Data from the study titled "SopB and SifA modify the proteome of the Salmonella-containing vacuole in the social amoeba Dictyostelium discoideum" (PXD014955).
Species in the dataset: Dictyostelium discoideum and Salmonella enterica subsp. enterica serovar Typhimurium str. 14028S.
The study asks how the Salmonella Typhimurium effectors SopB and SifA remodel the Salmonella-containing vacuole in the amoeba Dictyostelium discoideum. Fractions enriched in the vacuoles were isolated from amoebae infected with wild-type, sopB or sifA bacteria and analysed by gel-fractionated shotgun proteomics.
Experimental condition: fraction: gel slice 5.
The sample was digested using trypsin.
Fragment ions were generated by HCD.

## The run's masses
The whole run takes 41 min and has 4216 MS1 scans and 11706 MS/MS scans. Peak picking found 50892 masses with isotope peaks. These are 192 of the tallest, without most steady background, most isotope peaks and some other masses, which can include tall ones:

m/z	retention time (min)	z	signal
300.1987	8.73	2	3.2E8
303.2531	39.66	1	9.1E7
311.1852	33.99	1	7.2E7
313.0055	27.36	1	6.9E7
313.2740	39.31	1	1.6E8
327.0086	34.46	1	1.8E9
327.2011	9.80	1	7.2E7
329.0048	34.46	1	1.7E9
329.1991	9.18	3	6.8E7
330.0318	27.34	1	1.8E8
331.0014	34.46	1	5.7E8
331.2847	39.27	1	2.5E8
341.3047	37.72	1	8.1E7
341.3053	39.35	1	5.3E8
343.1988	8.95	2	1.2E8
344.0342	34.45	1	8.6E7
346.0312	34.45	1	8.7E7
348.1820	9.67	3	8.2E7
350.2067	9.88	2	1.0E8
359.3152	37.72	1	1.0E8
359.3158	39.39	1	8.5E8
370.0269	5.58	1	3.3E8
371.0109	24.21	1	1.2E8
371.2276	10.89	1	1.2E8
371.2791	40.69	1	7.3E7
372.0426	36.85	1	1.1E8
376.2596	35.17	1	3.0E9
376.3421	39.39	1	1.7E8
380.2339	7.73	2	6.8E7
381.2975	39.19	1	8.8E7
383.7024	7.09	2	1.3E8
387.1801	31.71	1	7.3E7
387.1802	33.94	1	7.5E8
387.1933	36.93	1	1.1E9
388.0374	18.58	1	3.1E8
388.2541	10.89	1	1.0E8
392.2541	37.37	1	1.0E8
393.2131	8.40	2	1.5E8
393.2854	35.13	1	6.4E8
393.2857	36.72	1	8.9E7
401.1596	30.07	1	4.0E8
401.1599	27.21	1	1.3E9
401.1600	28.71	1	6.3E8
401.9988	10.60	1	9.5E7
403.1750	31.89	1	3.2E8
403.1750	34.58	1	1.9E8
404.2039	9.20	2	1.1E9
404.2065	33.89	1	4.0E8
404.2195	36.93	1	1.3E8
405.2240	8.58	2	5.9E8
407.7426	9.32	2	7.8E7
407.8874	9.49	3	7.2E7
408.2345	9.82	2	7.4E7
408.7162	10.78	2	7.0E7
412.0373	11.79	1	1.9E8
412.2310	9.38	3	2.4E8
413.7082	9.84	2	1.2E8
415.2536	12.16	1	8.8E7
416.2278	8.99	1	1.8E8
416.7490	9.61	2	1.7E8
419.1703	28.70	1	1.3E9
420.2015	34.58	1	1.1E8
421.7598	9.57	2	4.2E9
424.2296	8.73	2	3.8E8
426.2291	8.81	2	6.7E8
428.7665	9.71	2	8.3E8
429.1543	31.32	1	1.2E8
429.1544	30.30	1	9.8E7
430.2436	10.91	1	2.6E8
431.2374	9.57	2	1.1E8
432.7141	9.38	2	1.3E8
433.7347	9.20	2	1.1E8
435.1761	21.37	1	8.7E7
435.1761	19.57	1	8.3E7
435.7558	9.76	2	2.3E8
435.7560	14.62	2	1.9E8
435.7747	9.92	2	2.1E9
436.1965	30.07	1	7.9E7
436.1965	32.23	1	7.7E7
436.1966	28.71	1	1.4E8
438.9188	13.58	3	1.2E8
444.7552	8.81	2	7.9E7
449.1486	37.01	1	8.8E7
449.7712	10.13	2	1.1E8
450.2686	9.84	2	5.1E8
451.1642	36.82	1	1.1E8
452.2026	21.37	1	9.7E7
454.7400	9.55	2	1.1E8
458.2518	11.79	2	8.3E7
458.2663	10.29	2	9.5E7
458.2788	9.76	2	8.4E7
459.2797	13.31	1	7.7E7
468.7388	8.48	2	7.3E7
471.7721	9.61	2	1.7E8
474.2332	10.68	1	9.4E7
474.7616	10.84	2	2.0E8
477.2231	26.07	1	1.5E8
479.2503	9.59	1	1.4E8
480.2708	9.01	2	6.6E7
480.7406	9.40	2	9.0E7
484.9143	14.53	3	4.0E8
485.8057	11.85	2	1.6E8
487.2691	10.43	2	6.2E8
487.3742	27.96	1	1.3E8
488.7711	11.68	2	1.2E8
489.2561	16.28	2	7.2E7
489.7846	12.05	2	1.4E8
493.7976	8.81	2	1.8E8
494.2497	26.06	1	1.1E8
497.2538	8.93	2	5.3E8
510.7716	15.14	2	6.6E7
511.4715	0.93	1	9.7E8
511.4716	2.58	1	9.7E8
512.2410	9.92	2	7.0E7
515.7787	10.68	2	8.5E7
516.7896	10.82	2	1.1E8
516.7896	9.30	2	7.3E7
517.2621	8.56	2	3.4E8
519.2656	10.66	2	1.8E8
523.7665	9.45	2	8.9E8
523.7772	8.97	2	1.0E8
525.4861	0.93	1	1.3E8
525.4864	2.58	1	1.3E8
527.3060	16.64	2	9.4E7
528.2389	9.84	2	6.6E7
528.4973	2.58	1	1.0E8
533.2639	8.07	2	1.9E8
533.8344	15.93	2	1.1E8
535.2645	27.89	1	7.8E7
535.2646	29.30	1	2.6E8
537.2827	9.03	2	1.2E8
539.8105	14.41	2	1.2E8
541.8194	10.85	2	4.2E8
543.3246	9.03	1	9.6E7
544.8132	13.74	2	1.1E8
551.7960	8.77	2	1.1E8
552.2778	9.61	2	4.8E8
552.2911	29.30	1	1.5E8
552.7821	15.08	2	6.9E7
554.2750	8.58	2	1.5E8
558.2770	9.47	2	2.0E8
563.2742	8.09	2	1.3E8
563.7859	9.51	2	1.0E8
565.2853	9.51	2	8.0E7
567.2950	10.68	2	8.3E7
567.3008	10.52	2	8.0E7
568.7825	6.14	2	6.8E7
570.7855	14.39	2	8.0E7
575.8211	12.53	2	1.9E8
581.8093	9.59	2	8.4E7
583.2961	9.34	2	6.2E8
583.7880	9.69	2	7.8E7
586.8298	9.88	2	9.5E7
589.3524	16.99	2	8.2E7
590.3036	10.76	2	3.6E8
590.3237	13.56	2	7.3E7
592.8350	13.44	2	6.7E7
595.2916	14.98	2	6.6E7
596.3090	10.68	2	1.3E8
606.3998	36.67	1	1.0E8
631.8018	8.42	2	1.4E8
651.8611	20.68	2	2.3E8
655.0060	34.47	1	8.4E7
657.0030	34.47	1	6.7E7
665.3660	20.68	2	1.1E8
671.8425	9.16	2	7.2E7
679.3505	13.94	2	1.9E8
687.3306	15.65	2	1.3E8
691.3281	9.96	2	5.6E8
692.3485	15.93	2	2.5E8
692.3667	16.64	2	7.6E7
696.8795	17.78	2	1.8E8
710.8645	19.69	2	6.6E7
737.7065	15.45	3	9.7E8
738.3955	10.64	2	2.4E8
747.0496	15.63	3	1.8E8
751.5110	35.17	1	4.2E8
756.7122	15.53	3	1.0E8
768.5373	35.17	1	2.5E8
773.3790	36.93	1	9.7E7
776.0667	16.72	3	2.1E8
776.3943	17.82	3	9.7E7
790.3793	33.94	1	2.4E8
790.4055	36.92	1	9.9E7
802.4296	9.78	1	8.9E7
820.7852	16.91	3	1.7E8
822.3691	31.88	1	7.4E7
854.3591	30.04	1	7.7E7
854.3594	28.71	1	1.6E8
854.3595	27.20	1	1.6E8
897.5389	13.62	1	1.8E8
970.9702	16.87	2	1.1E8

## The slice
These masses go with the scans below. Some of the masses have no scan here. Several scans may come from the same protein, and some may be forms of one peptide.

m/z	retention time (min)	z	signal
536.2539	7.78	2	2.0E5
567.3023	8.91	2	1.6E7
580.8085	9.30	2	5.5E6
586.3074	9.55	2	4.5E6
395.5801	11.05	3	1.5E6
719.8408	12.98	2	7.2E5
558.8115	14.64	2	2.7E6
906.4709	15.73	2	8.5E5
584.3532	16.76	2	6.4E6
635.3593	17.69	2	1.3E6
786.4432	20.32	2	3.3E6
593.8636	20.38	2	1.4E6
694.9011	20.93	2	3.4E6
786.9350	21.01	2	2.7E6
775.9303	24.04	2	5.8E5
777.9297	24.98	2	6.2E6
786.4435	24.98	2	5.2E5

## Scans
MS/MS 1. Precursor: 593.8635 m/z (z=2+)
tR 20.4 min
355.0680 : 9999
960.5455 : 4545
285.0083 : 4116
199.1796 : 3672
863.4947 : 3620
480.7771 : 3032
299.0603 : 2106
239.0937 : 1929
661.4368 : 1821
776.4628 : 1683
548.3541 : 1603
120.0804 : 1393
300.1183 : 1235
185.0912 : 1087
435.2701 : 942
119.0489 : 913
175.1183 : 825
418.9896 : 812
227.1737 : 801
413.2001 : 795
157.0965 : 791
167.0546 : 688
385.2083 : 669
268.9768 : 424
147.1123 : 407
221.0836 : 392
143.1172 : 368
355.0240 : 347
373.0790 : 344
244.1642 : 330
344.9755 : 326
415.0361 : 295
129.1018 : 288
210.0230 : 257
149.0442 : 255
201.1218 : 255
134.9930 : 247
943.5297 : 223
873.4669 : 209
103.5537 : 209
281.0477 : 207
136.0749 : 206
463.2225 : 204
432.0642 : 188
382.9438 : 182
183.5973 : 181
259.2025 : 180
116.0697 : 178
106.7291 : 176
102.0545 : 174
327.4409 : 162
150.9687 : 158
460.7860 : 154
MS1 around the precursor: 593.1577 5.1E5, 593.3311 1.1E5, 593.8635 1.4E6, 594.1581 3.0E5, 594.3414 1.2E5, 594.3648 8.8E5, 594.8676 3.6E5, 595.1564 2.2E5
Ion assignments: 175.1183 y1+, 435.2701 y3+, 548.3541 y4+, 661.4368 y5+, 776.4628 y6+, 863.4947 y7+, 960.5455 y8+, 480.7771 y8++, 227.1737 b2+, 199.1796 a2+, 157.0965 internal PS-CO, 185.0912 internal PS, 300.1183 internal PSD, 413.2001 internal LPSD, 120.0804 immonium F
Candidates:
#1 LLPSDIIFLR (high, 99%)
Source protein: BMS1-like ribosome biogenesis protein (bms1l, Q54JS8)

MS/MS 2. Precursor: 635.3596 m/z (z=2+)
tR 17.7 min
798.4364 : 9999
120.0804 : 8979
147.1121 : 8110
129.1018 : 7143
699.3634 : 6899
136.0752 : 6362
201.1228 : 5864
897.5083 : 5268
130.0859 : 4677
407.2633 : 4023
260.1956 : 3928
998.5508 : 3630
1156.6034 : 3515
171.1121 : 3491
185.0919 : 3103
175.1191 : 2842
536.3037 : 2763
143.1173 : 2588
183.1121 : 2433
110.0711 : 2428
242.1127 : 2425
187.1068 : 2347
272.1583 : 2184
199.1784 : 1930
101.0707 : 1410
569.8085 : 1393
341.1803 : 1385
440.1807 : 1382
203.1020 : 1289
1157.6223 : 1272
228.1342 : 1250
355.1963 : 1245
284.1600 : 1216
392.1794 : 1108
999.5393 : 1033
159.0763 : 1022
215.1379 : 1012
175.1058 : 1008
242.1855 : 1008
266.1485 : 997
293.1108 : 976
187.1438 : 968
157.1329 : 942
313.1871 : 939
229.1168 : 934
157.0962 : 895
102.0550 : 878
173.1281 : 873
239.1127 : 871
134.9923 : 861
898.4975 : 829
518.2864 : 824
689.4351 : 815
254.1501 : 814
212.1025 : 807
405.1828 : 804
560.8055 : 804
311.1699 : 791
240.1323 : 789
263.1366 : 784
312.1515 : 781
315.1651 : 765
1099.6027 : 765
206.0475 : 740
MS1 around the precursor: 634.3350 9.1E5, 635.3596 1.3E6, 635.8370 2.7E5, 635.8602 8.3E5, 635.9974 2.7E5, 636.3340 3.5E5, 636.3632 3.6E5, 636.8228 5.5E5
Ion assignments: 147.1121 y1+, 260.1956 y2+, 407.2633 y3+, 536.3037 y4+, 699.3634 y5+, 798.4364 y6+, 897.5083 y7+, 998.5508 y8+, 1099.6027 y9+, 171.1121 b2+, 272.1583 b3+, 129.1018 y1-H2O+, 130.0859 y1-NH3+, 242.1855 y2-H2O+, 341.1803 y5-H2O++, 569.8085 y10-H2O++, 254.1501 b3-H2O+, 355.1963 b4-H2O+, 143.1173 a2+, 159.0763 internal GT, 173.1281 internal TV-CO, 175.1058 internal TT-CO, 183.1121 internal TV-H2O, 185.0919 internal TT-H2O, 201.1228 internal TV, 203.1020 internal TT, 263.1366 internal VY, 293.1108 internal YE, 392.1794 internal VYE, 440.1807 internal YEF, 102.0550 immonium E, 120.0804 immonium F, 136.0752 immonium Y
Candidates:
#1 IGTTVVYEFLK (high, 99%)
Source protein: Uncharacterized protein (DDB_G0278705, Q54XW6)

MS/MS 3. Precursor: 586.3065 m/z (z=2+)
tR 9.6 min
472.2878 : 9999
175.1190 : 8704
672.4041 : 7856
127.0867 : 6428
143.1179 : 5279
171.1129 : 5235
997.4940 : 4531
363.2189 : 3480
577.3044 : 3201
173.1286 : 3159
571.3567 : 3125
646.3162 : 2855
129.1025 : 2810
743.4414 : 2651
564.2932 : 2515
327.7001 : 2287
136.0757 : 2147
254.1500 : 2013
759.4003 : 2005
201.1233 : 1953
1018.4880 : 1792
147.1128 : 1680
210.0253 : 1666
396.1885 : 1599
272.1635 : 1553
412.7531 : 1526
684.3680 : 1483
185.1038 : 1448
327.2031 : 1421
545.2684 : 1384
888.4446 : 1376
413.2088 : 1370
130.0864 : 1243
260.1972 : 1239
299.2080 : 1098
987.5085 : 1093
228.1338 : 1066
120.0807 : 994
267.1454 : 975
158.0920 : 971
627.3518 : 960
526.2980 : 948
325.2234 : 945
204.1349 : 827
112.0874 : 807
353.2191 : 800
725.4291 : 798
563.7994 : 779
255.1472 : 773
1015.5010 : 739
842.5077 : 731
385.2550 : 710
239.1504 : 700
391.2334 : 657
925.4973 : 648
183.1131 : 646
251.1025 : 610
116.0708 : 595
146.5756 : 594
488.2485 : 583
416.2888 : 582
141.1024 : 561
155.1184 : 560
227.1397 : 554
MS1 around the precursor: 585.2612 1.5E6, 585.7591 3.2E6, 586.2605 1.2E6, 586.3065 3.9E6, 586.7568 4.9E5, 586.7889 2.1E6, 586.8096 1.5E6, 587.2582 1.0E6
Ion assignments: 175.1190 y1+, 488.2485 y4+, 545.2684 y5+, 646.3162 y6+, 759.4003 y7+, 888.4446 y8+, 987.5085 y9+, 185.1038 b1+, 526.2980 b4+, 627.3518 b5+, 684.3680 b6+, 997.4940 b9+, 158.0920 y1-NH3+, 267.1454 b2-NH3+, 396.1885 b3-NH3+, 577.3044 precursor-H2O++, 112.0874 immonium R-NH3
Candidates:
#1 (fo)-RVEITGPTDR (fairly high, 85%)
#2 something unlisted (very low, 15%)
Source protein: Malate synthase (masA, Q8T2K9)

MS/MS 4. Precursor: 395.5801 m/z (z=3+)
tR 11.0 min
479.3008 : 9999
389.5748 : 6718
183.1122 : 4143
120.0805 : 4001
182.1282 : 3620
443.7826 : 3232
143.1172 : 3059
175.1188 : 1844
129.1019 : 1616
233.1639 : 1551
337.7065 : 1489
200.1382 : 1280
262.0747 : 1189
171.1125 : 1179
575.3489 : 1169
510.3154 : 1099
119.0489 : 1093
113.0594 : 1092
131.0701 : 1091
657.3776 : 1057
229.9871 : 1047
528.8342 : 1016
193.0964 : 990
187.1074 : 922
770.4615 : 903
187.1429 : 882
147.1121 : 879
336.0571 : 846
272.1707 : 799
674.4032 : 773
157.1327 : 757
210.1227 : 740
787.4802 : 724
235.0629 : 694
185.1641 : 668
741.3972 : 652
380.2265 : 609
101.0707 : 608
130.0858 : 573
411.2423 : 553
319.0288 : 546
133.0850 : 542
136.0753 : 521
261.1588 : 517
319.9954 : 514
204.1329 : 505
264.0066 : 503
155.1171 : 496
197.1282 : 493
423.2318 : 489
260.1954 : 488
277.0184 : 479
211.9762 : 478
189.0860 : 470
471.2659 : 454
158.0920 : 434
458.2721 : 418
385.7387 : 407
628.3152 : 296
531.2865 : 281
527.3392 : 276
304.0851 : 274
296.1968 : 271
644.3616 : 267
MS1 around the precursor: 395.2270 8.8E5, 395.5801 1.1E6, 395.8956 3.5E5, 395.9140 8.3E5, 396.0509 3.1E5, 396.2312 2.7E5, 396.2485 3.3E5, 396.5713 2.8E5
Ion assignments: 175.1188 y1+, 272.1707 y2+, 527.3392 y4+, 674.4032 y5+, 337.7065 y5++, 443.7826 y7++, 479.3008 y8++, 528.8342 y9++, 158.0920 y1-NH3+, 411.2423 y3-NH3+, 510.3154 y4-NH3+, 657.3776 y5-NH3+, 770.4615 y6-NH3+, 385.7387 y6-NH3++, 210.1227 b2-H2O+, 380.2265 b4-H2O+, 101.0707 a1+, 200.1382 a2+, 389.5748 precursor-H2O+++, 143.1172 internal VA-CO, 171.1125 internal VA, 233.1639 internal LF-CO, 261.1588 internal LF, 120.0805 immonium F
Candidates:
#1 QVAVLFVRPR (high, 99%)
Source protein: Malate synthase (masA, Q8T2K9)

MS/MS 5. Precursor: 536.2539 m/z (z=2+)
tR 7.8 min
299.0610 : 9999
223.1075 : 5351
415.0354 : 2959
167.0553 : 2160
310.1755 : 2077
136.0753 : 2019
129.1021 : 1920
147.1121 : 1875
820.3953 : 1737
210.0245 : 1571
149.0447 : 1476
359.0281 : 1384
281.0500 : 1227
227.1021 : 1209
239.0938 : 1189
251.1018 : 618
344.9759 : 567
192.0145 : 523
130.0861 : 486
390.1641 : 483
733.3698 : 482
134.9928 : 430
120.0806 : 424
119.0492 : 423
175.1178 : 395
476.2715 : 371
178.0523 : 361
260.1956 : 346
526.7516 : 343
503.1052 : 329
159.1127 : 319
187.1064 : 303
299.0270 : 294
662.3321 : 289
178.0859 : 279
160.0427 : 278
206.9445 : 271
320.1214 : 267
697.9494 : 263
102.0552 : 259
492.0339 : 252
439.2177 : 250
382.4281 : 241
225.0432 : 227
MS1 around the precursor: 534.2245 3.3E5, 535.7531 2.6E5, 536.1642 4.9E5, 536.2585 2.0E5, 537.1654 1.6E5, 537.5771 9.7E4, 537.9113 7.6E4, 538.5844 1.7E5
Ion assignments: 147.1121 y1+, 260.1956 y2+, 476.2715 y4+, 662.3321 y6+, 733.3698 y7+, 820.3953 y8+, 251.1018 b2+, 129.1021 y1-H2O+, 130.0861 y1-NH3+, 320.1214 b3-H2O+, 223.1075 a2+, 526.7516 precursor-H2O++, 102.0552 immonium E, 136.0753 immonium Y
Candidates:
#1 SYSAADSEIK selected as M+1 (high, 99%)
Source protein: Uncharacterized protein (DDB_G0281351, Q54U24)

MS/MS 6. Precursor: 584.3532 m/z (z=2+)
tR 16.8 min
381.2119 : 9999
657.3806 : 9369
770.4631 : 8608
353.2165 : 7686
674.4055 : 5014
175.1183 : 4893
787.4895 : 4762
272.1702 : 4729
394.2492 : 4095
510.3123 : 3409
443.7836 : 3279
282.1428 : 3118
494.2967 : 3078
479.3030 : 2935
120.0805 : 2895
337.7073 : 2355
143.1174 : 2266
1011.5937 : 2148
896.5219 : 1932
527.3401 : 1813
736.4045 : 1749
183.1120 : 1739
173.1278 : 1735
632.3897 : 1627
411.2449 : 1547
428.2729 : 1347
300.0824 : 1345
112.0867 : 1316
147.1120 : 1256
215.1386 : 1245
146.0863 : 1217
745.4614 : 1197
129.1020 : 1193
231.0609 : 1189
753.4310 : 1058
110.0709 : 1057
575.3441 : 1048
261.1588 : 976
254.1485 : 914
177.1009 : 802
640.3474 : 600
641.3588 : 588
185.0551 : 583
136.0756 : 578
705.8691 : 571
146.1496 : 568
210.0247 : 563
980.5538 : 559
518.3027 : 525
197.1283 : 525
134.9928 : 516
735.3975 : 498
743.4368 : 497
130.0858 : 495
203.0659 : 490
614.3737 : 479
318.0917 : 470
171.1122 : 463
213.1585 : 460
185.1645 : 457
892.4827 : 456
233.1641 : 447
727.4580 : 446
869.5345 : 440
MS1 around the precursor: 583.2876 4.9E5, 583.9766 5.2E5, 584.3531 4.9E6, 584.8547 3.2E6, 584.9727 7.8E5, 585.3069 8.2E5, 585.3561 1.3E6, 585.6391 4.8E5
Compared with scan 4, the neutral mass is about 17.03 Da lighter. The peaks in common include that scan's y1+, y2+, y4+, y5+, y5++, y7++ and y8++.
Ion assignments: 175.1183 y1+, 272.1702 y2+, 428.2729 y3+, 527.3401 y4+, 674.4055 y5+, 337.7073 y5++, 787.4895 y6+, 394.2492 y6++, 443.7836 y7++, 479.3030 y8++, 282.1428 b3+, 381.2119 b4+, 494.2967 b5+, 641.3588 b6+, 896.5219 b8+, 411.2449 y3-NH3+, 510.3123 y4-NH3+, 657.3806 y5-NH3+, 770.4631 y6-NH3+, 869.5345 y7-NH3+, 183.1120 a2+, 254.1485 a3+, 353.2165 a4+, 575.3441 precursor-H2O++, 143.1174 internal VA-CO, 171.1122 internal VA, 185.1645 internal VL-CO, 213.1585 internal VL, 233.1641 internal LF-CO, 261.1588 internal LF, 112.0867 immonium R-NH3, 120.0805 immonium F
Candidates:
#1 (pyro)-QVAVLFVRPR (high, 99%)
Source protein: Malate synthase (masA, Q8T2K9)

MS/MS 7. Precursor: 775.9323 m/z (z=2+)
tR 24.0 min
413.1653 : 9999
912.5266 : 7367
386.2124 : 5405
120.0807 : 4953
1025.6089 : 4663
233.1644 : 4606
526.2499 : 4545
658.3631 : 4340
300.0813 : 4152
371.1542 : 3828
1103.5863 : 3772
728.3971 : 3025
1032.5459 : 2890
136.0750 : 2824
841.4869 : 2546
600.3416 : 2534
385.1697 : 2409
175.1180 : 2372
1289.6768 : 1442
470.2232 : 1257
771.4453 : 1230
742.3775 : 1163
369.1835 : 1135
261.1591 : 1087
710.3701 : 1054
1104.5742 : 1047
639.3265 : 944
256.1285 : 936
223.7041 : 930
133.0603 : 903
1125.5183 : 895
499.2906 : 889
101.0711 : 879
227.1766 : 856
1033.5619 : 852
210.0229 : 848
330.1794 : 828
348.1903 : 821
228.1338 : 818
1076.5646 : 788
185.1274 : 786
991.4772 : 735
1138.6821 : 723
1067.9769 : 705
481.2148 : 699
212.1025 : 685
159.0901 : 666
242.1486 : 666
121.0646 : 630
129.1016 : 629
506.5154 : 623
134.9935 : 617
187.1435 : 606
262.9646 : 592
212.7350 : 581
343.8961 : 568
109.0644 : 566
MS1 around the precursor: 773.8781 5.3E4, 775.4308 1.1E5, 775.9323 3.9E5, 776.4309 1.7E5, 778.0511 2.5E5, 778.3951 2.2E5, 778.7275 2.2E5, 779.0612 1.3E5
Ion assignments: 175.1180 y1+, 658.3631 y5+, 771.4453 y6+, 1032.5459 y8+, 1103.5863 y9+, 1289.6768 y11+, 261.1591 b2+, 348.1903 b3+, 330.1794 b3-H2O+, 233.1644 a2+, 120.0807 immonium F, 159.0901 immonium W
Candidates:
#1 FISVANFIPLSWR selected as M+1 (high, 99%)
Source protein: BMS1-like ribosome biogenesis protein (bms1l, Q54JS8)

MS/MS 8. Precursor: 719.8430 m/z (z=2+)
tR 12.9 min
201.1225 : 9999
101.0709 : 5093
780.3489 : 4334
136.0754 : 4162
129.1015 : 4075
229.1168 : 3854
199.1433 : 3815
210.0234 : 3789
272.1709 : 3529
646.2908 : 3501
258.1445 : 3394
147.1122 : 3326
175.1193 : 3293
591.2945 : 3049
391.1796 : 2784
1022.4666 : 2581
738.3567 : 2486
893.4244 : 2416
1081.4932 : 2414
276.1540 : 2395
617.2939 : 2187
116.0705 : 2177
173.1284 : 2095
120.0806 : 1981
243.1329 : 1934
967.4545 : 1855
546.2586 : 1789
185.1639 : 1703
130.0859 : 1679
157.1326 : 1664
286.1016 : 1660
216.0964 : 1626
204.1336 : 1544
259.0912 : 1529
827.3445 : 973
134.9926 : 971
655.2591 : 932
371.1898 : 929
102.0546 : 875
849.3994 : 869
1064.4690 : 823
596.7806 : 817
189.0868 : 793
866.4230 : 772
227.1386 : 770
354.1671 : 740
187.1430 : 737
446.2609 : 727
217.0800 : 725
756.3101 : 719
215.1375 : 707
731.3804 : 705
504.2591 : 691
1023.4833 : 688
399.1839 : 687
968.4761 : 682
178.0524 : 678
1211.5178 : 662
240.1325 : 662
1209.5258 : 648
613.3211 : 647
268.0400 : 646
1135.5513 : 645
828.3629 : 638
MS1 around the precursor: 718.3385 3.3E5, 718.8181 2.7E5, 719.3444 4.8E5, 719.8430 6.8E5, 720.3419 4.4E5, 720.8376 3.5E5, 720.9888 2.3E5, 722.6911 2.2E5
Ion assignments: 147.1122 y1+, 276.1540 y2+, 391.1796 y3+, 504.2591 y4+, 591.2945 y5+, 738.3567 y6+, 866.4230 y7+, 967.4545 y8+, 1081.4932 y9+, 229.1168 b2+, 129.1015 y1-H2O+, 130.0859 y1-NH3+, 258.1445 y2-H2O+, 849.3994 y7-NH3+, 1064.4690 y9-NH3+, 596.7806 y10-NH3++, 201.1225 a2+, 101.0709 immonium Q, 102.0546 immonium E, 120.0806 immonium F
Candidates:
#1 DLQNTQFSIDEK selected as M+1 (medium, 75%)
#2 DLQ(deam)NTQFSIDEK (very low, 10%)
#3 something unlisted (very low, 15%)
Source protein: BMS1-like ribosome biogenesis protein (bms1l, Q54JS8)

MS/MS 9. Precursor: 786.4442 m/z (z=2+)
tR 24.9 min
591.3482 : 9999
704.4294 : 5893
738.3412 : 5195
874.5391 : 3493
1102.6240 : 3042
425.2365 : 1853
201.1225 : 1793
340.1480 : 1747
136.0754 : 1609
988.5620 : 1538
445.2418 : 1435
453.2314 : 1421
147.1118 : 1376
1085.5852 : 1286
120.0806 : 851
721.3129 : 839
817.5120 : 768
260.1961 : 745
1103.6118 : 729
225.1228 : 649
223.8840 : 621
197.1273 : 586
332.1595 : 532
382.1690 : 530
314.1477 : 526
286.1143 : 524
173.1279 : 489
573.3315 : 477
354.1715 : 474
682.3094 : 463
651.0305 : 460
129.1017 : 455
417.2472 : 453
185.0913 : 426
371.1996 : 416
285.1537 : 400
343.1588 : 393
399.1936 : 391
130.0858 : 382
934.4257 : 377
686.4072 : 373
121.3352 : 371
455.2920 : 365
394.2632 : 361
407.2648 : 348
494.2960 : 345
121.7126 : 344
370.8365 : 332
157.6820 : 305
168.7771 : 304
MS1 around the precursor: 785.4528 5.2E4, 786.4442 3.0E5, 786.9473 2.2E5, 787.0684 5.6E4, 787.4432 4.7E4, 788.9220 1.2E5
Ion assignments: 147.1118 y1+, 260.1961 y2+, 407.2648 y3+, 494.2960 y4+, 591.3482 y5+, 704.4294 y6+, 817.5120 y7+, 874.5391 y8+, 1102.6240 y10+, 129.1017 y1-H2O+, 130.0858 y1-NH3+, 573.3315 y5-H2O+, 1085.5852 y10-NH3+, 225.1228 b2-NH3+, 340.1480 b3-NH3+, 453.2314 b4-NH3+, 738.3412 b7-NH3+, 185.0913 internal PS, 285.1537 internal NGI, 286.1143 internal NNG, 314.1477 internal PSF-H2O, 332.1595 internal PSF, 343.1588 internal DIN, 445.2418 internal LPSF, 120.0806 immonium F
Candidates:
#1 QIDINNGILPSFLK (high, 99%)
Source protein: Malate synthase (masA, Q8T2K9)

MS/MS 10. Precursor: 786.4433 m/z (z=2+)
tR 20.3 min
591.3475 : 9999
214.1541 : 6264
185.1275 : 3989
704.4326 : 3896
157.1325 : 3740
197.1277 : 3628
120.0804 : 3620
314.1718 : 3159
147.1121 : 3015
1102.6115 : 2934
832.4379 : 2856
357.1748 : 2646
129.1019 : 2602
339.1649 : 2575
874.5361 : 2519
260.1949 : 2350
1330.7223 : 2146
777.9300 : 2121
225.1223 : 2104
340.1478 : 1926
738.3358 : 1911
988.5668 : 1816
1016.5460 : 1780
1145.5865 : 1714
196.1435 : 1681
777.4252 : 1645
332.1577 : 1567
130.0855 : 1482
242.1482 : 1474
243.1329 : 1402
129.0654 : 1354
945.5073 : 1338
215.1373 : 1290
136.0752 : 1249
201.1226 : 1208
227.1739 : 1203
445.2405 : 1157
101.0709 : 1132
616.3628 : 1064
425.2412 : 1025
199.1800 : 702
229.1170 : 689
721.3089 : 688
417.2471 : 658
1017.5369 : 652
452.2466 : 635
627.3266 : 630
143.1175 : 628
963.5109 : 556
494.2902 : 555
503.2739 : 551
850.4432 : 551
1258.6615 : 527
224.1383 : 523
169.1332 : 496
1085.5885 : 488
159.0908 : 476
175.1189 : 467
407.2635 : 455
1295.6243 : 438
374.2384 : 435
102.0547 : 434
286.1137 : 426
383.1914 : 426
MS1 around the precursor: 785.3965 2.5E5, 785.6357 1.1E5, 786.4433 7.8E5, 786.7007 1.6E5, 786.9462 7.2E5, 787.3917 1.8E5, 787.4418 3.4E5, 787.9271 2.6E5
Same precursor as scan 9, but 5 min earlier. Shared peaks include that scan's y1+, y2+, y3+, y4+, y5+, y6+, y8+ and y10+.
Ion assignments: 147.1121 y1+, 260.1949 y2+, 407.2635 y3+, 494.2902 y4+, 591.3475 y5+, 704.4326 y6+, 874.5361 y8+, 988.5668 y9+, 1102.6115 y10+, 1330.7223 y12+, 242.1482 b2+, 357.1748 b3+, 129.1019 y1-H2O+, 130.0855 y1-NH3+, 1085.5885 y10-NH3+, 224.1383 b2-H2O+, 225.1223 b2-NH3+, 339.1649 b3-H2O+, 340.1478 b3-NH3+, 452.2466 b4-H2O+, 738.3358 b7-NH3+, 850.4432 b8-H2O+, 963.5109 b9-H2O+, 101.0709 a1+, 214.1541 a2+, 777.4252 precursor-H2O++, 777.9300 precursor-NH3++, 199.1800 internal IL-CO, 201.1226 internal ID-CO, 227.1739 internal IL, 229.1170 internal ID, 286.1137 internal NNG, 332.1577 internal PSF, 445.2405 internal LPSF, 120.0804 immonium F
Candidates:
#1 QIDINNGILPSFLK (high, 99%)
Source protein: Malate synthase (masA, Q8T2K9)
Probably co-isolated: AIEIEALSEIENLK (2+, m/z 786.43): 185.1275 b2+, 314.1718 b3+, 374.2384 y3+, 616.3628 y5+, 627.3266 b6+, 832.4379 y7+

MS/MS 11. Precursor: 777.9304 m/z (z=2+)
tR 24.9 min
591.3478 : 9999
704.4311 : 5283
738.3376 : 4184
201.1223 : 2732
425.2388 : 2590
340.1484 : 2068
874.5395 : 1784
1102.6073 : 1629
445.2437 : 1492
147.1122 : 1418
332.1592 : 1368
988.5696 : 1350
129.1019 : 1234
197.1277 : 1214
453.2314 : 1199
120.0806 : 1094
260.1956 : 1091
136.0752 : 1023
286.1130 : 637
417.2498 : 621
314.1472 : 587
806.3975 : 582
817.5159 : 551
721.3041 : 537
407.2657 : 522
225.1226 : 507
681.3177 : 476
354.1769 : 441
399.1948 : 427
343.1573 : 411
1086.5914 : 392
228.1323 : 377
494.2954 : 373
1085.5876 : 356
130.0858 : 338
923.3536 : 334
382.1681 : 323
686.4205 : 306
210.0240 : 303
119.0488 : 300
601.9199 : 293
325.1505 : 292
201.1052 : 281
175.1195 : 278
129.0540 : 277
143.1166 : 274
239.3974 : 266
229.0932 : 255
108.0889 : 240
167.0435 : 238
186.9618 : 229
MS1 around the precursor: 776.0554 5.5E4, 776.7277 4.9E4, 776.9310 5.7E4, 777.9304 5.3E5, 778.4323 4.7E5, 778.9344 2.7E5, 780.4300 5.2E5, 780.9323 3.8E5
Compared with scan 10, this peptide measures about 17.03 Da lighter. Recurring here: that scan's y1+, y2+, y3+, y4+, y5+, y6+, y8+ and y9+. Moved by the same mass: scan 10's b2+ to 225.1226, b3+ to 340.1484.
Ion assignments: 147.1122 y1+, 260.1956 y2+, 407.2657 y3+, 494.2954 y4+, 591.3478 y5+, 704.4311 y6+, 817.5159 y7+, 874.5395 y8+, 988.5696 y9+, 225.1226 b2+, 340.1484 b3+, 453.2314 b4+, 681.3177 b6+, 738.3376 b7+, 129.1019 y1-H2O+, 130.0858 y1-NH3+, 686.4205 y6-H2O+, 1085.5876 y10-NH3+, 197.1277 a2+, 425.2388 a4+, 228.1323 internal IN, 229.0932 internal NN, 286.1130 internal NNG, 314.1472 internal PSF-H2O, 332.1592 internal PSF, 343.1573 internal DIN, 399.1948 internal INNG, 445.2437 internal LPSF, 120.0806 immonium F, 1086.5914 y10-NH3+ isotope
Candidates:
#1 (pyro)-QIDINNGILPSFLK (high, 99%)
Source protein: Malate synthase (masA, Q8T2K9)

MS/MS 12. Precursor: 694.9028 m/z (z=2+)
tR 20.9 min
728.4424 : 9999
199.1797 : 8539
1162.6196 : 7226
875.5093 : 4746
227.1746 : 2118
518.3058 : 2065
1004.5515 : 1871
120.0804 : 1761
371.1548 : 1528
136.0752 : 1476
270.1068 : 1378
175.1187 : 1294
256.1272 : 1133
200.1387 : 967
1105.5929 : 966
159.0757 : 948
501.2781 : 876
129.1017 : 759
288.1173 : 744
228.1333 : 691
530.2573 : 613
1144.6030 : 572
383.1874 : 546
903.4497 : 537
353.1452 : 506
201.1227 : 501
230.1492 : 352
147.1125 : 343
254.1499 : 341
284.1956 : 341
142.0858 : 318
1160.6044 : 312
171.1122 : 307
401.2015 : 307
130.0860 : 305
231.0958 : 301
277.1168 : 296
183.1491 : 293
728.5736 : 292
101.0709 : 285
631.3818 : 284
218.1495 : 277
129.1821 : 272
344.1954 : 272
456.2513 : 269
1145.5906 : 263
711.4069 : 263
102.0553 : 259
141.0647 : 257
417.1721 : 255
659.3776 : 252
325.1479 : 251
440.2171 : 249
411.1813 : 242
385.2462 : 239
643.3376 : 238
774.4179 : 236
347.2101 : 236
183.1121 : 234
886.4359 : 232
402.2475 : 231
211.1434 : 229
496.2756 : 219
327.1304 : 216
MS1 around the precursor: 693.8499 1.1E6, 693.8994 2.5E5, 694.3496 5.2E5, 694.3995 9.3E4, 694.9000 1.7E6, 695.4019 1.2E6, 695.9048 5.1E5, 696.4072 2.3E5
Ion assignments: 175.1187 y1+, 518.3058 y4+, 728.4424 y6+, 875.5093 y7+, 1004.5515 y8+, 1105.5929 y9+, 1162.6196 y10+, 227.1746 b2+, 284.1956 b3+, 385.2462 b4+, 501.2781 y4-NH3+, 1144.6030 y10-H2O+, 1145.5906 y10-NH3+, 496.2756 b5-H2O+, 643.3376 b6-H2O+, 199.1797 a2+, 141.0647 internal GT-H2O, 159.0757 internal GT, 171.1122 internal IG, 183.1491 internal PL-CO, 211.1434 internal PL, 231.0958 internal TE, 270.1068 internal GTE-H2O, 277.1168 internal EF, 288.1173 internal GTE, 344.1954 internal PFV, 401.2015 internal IGTE, 102.0553 immonium E, 120.0804 immonium F
Candidates:
#1 LIGTEFPLPFVR (high, 99%)
Source protein: Proliferation-associated protein A (prlA, Q1ZXG4)

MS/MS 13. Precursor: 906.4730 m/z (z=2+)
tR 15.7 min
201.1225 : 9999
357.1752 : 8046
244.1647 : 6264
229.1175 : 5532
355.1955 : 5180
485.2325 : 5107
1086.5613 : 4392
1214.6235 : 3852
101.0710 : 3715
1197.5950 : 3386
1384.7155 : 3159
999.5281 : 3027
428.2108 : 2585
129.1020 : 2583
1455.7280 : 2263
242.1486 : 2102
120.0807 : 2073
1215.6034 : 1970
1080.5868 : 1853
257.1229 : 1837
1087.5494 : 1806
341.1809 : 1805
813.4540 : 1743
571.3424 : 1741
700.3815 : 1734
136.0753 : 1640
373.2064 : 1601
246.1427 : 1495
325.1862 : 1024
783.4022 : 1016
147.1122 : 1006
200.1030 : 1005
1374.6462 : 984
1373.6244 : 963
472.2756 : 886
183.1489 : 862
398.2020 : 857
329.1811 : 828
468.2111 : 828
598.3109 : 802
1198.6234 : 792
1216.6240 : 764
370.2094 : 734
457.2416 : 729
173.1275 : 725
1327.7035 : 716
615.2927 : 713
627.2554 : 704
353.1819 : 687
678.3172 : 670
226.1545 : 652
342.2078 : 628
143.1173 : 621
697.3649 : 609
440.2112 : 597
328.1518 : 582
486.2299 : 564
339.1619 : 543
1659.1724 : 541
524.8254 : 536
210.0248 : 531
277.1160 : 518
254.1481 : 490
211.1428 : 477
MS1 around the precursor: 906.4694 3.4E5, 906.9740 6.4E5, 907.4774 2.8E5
Ion assignments: 147.1122 y1+, 244.1647 y2+, 373.2064 y3+, 472.2756 y4+, 571.3424 y5+, 700.3815 y6+, 999.5281 y9+, 1086.5613 y10+, 1214.6235 y11+, 1327.7035 y12+, 1384.7155 y13+, 229.1175 b2+, 357.1752 b3+, 428.2108 b4+, 485.2325 b5+, 598.3109 b6+, 129.1020 y1-H2O+, 226.1545 y2-H2O+, 355.1955 y3-H2O+, 1197.5950 y11-NH3+, 783.4022 y15-H2O++, 339.1619 b3-H2O+, 468.2111 b5-NH3+, 201.1225 a2+, 329.1811 a3+, 457.2416 a5+, 200.1030 internal QA, 242.1486 internal IQ, 257.1229 internal QAG, 370.2094 internal IQAG, 101.0710 immonium Q
Candidates:
#1 DIQAGIQSGEIEVVEPK (high, 99%)
Source protein: Large ribosomal subunit protein uL11 (rpl12, Q54J50)

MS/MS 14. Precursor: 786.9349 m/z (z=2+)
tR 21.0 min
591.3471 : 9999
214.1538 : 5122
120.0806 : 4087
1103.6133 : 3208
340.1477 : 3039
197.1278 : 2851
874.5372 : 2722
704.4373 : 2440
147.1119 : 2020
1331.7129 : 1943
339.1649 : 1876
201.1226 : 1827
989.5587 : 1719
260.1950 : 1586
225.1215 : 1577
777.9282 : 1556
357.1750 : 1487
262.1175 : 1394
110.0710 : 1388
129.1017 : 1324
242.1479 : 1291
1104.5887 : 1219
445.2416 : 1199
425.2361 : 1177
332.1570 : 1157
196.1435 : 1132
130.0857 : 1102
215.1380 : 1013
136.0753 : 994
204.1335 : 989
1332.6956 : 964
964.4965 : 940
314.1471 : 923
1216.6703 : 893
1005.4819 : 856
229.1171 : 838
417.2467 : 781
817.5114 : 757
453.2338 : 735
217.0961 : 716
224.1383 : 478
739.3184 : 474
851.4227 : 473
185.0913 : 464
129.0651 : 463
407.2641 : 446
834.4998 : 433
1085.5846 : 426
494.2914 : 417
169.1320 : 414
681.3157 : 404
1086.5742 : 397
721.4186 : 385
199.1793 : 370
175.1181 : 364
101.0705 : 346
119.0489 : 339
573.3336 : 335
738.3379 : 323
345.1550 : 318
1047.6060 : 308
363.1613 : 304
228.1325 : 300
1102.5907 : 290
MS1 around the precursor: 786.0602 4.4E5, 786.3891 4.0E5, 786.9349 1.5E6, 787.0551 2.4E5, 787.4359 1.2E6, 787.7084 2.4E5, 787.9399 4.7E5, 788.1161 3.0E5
Relative to scan 9, the neutral mass is about 0.98 Da heavier. The peaks in common include that scan's y1+, y2+, y3+, y4+, y5+, y6+, y7+ and y8+. Shifted by that mass: that scan's y10+ to 1103.6133.
Ion assignments: 147.1119 y1+, 260.1950 y2+, 407.2641 y3+, 494.2914 y4+, 591.3471 y5+, 704.4373 y6+, 817.5114 y7+, 874.5372 y8+, 989.5587 y9+, 1103.6133 y10+, 1216.6703 y11+, 1331.7129 y12+, 242.1479 b2+, 357.1750 b3+, 129.1017 y1-H2O+, 130.0857 y1-NH3+, 573.3336 y5-H2O+, 1085.5846 y10-H2O+, 1086.5742 y10-NH3+, 224.1383 b2-H2O+, 225.1215 b2-NH3+, 339.1649 b3-H2O+, 340.1477 b3-NH3+, 453.2338 b4-NH3+, 681.3157 b6-H2O+, 738.3379 b7-H2O+, 739.3184 b7-NH3+, 851.4227 b8-H2O+, 964.4965 b9-H2O+, 101.0705 a1+, 214.1538 a2+, 777.9282 precursor-H2O++, 185.0913 internal PS, 201.1226 internal ID-CO, 228.1325 internal IN, 229.1171 internal ID, 314.1471 internal PSF-H2O, 332.1570 internal PSF, 445.2416 internal LPSF, 120.0806 immonium F
Candidates:
#1 QIDINN(deam)GILPSFLK (high, 99%)
Source protein: Malate synthase (masA, Q8T2K9)

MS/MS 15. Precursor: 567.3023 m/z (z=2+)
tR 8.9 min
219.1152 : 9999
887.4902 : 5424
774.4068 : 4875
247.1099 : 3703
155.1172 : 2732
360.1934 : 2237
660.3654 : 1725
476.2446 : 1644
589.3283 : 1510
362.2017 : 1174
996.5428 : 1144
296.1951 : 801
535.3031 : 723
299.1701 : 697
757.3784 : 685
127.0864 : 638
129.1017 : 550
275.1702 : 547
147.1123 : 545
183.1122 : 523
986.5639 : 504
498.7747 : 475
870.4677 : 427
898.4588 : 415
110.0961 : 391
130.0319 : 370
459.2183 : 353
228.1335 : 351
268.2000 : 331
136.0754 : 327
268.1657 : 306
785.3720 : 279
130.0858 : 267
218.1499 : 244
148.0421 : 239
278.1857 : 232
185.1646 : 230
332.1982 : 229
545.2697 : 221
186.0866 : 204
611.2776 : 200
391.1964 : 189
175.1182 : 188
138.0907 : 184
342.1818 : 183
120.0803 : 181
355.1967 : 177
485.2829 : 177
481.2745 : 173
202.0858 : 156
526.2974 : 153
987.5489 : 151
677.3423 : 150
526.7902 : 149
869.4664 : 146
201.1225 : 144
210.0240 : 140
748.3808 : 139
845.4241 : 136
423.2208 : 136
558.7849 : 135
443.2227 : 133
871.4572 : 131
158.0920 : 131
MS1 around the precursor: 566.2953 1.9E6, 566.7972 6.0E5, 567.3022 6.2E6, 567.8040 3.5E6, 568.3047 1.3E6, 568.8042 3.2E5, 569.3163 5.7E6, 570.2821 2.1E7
Ion assignments: 147.1123 y1+, 218.1499 y2+, 275.1702 y3+, 362.2017 y4+, 476.2446 y5+, 589.3283 y6+, 660.3654 y7+, 774.4068 y8+, 887.4902 y9+, 986.5639 y10+, 247.1099 b2+, 360.1934 b3+, 545.2697 b5+, 129.1017 y1-H2O+, 130.0858 y1-NH3+, 201.1225 y2-NH3+, 459.2183 y5-NH3+, 757.3784 y8-NH3+, 870.4677 y9-NH3+, 183.1122 b2-CH4SO+, 296.1951 b3-CH4SO+, 342.1818 b3-H2O+, 481.2745 b5-CH4SO+, 219.1152 a2+, 332.1982 a3+, 535.3031 precursor-CH4SO++, 558.7849 precursor-NH3++, 158.0920 internal NA-CO, 186.0866 internal NA, 228.1335 internal IN, 299.1701 internal INA
Candidates:
#1 M(ox)VINALNSGAK (high, 99%)
Source protein: Malate synthase (masA, Q8T2K9)

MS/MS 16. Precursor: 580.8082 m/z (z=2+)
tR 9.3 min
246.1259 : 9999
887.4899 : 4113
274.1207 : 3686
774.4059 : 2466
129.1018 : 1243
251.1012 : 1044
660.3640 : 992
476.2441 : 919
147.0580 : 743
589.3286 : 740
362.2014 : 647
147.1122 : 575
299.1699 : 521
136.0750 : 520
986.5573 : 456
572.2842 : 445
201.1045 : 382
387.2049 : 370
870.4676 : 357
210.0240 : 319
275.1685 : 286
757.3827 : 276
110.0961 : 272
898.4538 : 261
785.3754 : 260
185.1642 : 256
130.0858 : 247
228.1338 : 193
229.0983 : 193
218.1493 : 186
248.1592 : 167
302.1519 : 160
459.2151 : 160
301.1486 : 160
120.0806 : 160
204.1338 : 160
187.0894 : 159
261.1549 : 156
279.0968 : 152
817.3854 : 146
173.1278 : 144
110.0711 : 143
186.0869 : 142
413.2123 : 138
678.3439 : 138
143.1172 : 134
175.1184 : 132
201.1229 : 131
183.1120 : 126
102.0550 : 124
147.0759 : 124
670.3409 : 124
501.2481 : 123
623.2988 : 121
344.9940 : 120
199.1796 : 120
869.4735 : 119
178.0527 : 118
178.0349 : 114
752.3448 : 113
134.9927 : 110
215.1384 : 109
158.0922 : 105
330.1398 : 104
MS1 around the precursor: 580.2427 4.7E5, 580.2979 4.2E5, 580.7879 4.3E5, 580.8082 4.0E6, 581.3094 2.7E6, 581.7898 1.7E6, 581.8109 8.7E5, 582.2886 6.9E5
Compared with scan 15, this peptide measures about 27.01 Da heavier. Recurring here: that scan's y3+, y4+, y5+, y6+, y7+, y8+, y9+ and y10+. Shifted by that mass: scan 15's b2+ to 274.1207, b3+ to 387.2049, b5+ to 572.2842.
Ion assignments: 147.1122 y1+, 218.1493 y2+, 275.1685 y3+, 362.2014 y4+, 476.2441 y5+, 589.3286 y6+, 660.3640 y7+, 774.4059 y8+, 887.4899 y9+, 986.5573 y10+, 274.1207 b2+, 387.2049 b3+, 501.2481 b4+, 572.2842 b5+, 129.1018 y1-H2O+, 130.0858 y1-NH3+, 201.1229 y2-NH3+, 459.2151 y5-NH3+, 757.3827 y8-NH3+, 869.4735 y9-H2O+, 870.4676 y9-NH3+, 147.0580 a1+, 246.1259 a2+, 158.0922 internal NA-CO, 186.0869 internal NA, 228.1338 internal IN, 299.1699 internal INA, 330.1398 internal NSGA, 413.2123 internal NALN
Candidates:
#1 (carb)-MVINALNSGAK (fairly high, 85%)
#2 something unlisted (very low, 15%)
Source protein: Malate synthase (masA, Q8T2K9)

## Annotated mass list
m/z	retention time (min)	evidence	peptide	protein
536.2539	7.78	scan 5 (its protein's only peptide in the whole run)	SYSAADSEIK selected as M+1	Uncharacterized protein (Q54U24) (rests on one peptide)
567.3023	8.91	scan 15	M(ox)VINALNSGAK	masA
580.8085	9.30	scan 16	(carb)-MVINALNSGAK	masA
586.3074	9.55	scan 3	(fo)-RVEITGPTDR	masA
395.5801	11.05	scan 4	QVAVLFVRPR	masA
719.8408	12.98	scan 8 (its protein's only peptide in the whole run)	DLQNTQFSIDEK selected as M+1 (uncertain)	bms1l (rests on one peptide)
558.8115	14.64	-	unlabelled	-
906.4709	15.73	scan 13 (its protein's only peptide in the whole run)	DIQAGIQSGEIEVVEPK	rpl12 (rests on one peptide)
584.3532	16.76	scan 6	(pyro)-QVAVLFVRPR	masA
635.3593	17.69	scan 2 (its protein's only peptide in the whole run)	IGTTVVYEFLK	Uncharacterized protein (Q54XW6) (rests on one peptide)
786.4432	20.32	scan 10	QIDINNGILPSFLK	masA
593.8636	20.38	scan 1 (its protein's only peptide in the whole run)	LLPSDIIFLR	bms1l (rests on one peptide)
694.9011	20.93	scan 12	LIGTEFPLPFVR	prlA
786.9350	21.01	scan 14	QIDINN(deam)GILPSFLK	masA
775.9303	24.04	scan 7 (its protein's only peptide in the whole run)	FISVANFIPLSWR selected as M+1	bms1l (rests on one peptide)
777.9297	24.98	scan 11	(pyro)-QIDINNGILPSFLK	masA
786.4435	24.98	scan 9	QIDINNGILPSFLK	masA

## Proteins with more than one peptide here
- Scans 1, 7 and 8: 3 peptides of BMS1-like ribosome biogenesis protein (bms1l, Q54JS8). These scans cover residues 240-252, 381-392 and 1021-1030 of its 1205 residues.
- Scans 3, 4, 6, 9, 10, 11, 14, 15 and 16: 4 peptides of Malate synthase (masA, Q8T2K9). These scans cover residues 49-62, 87-96, 98-108 and 155-164 of its 543 residues.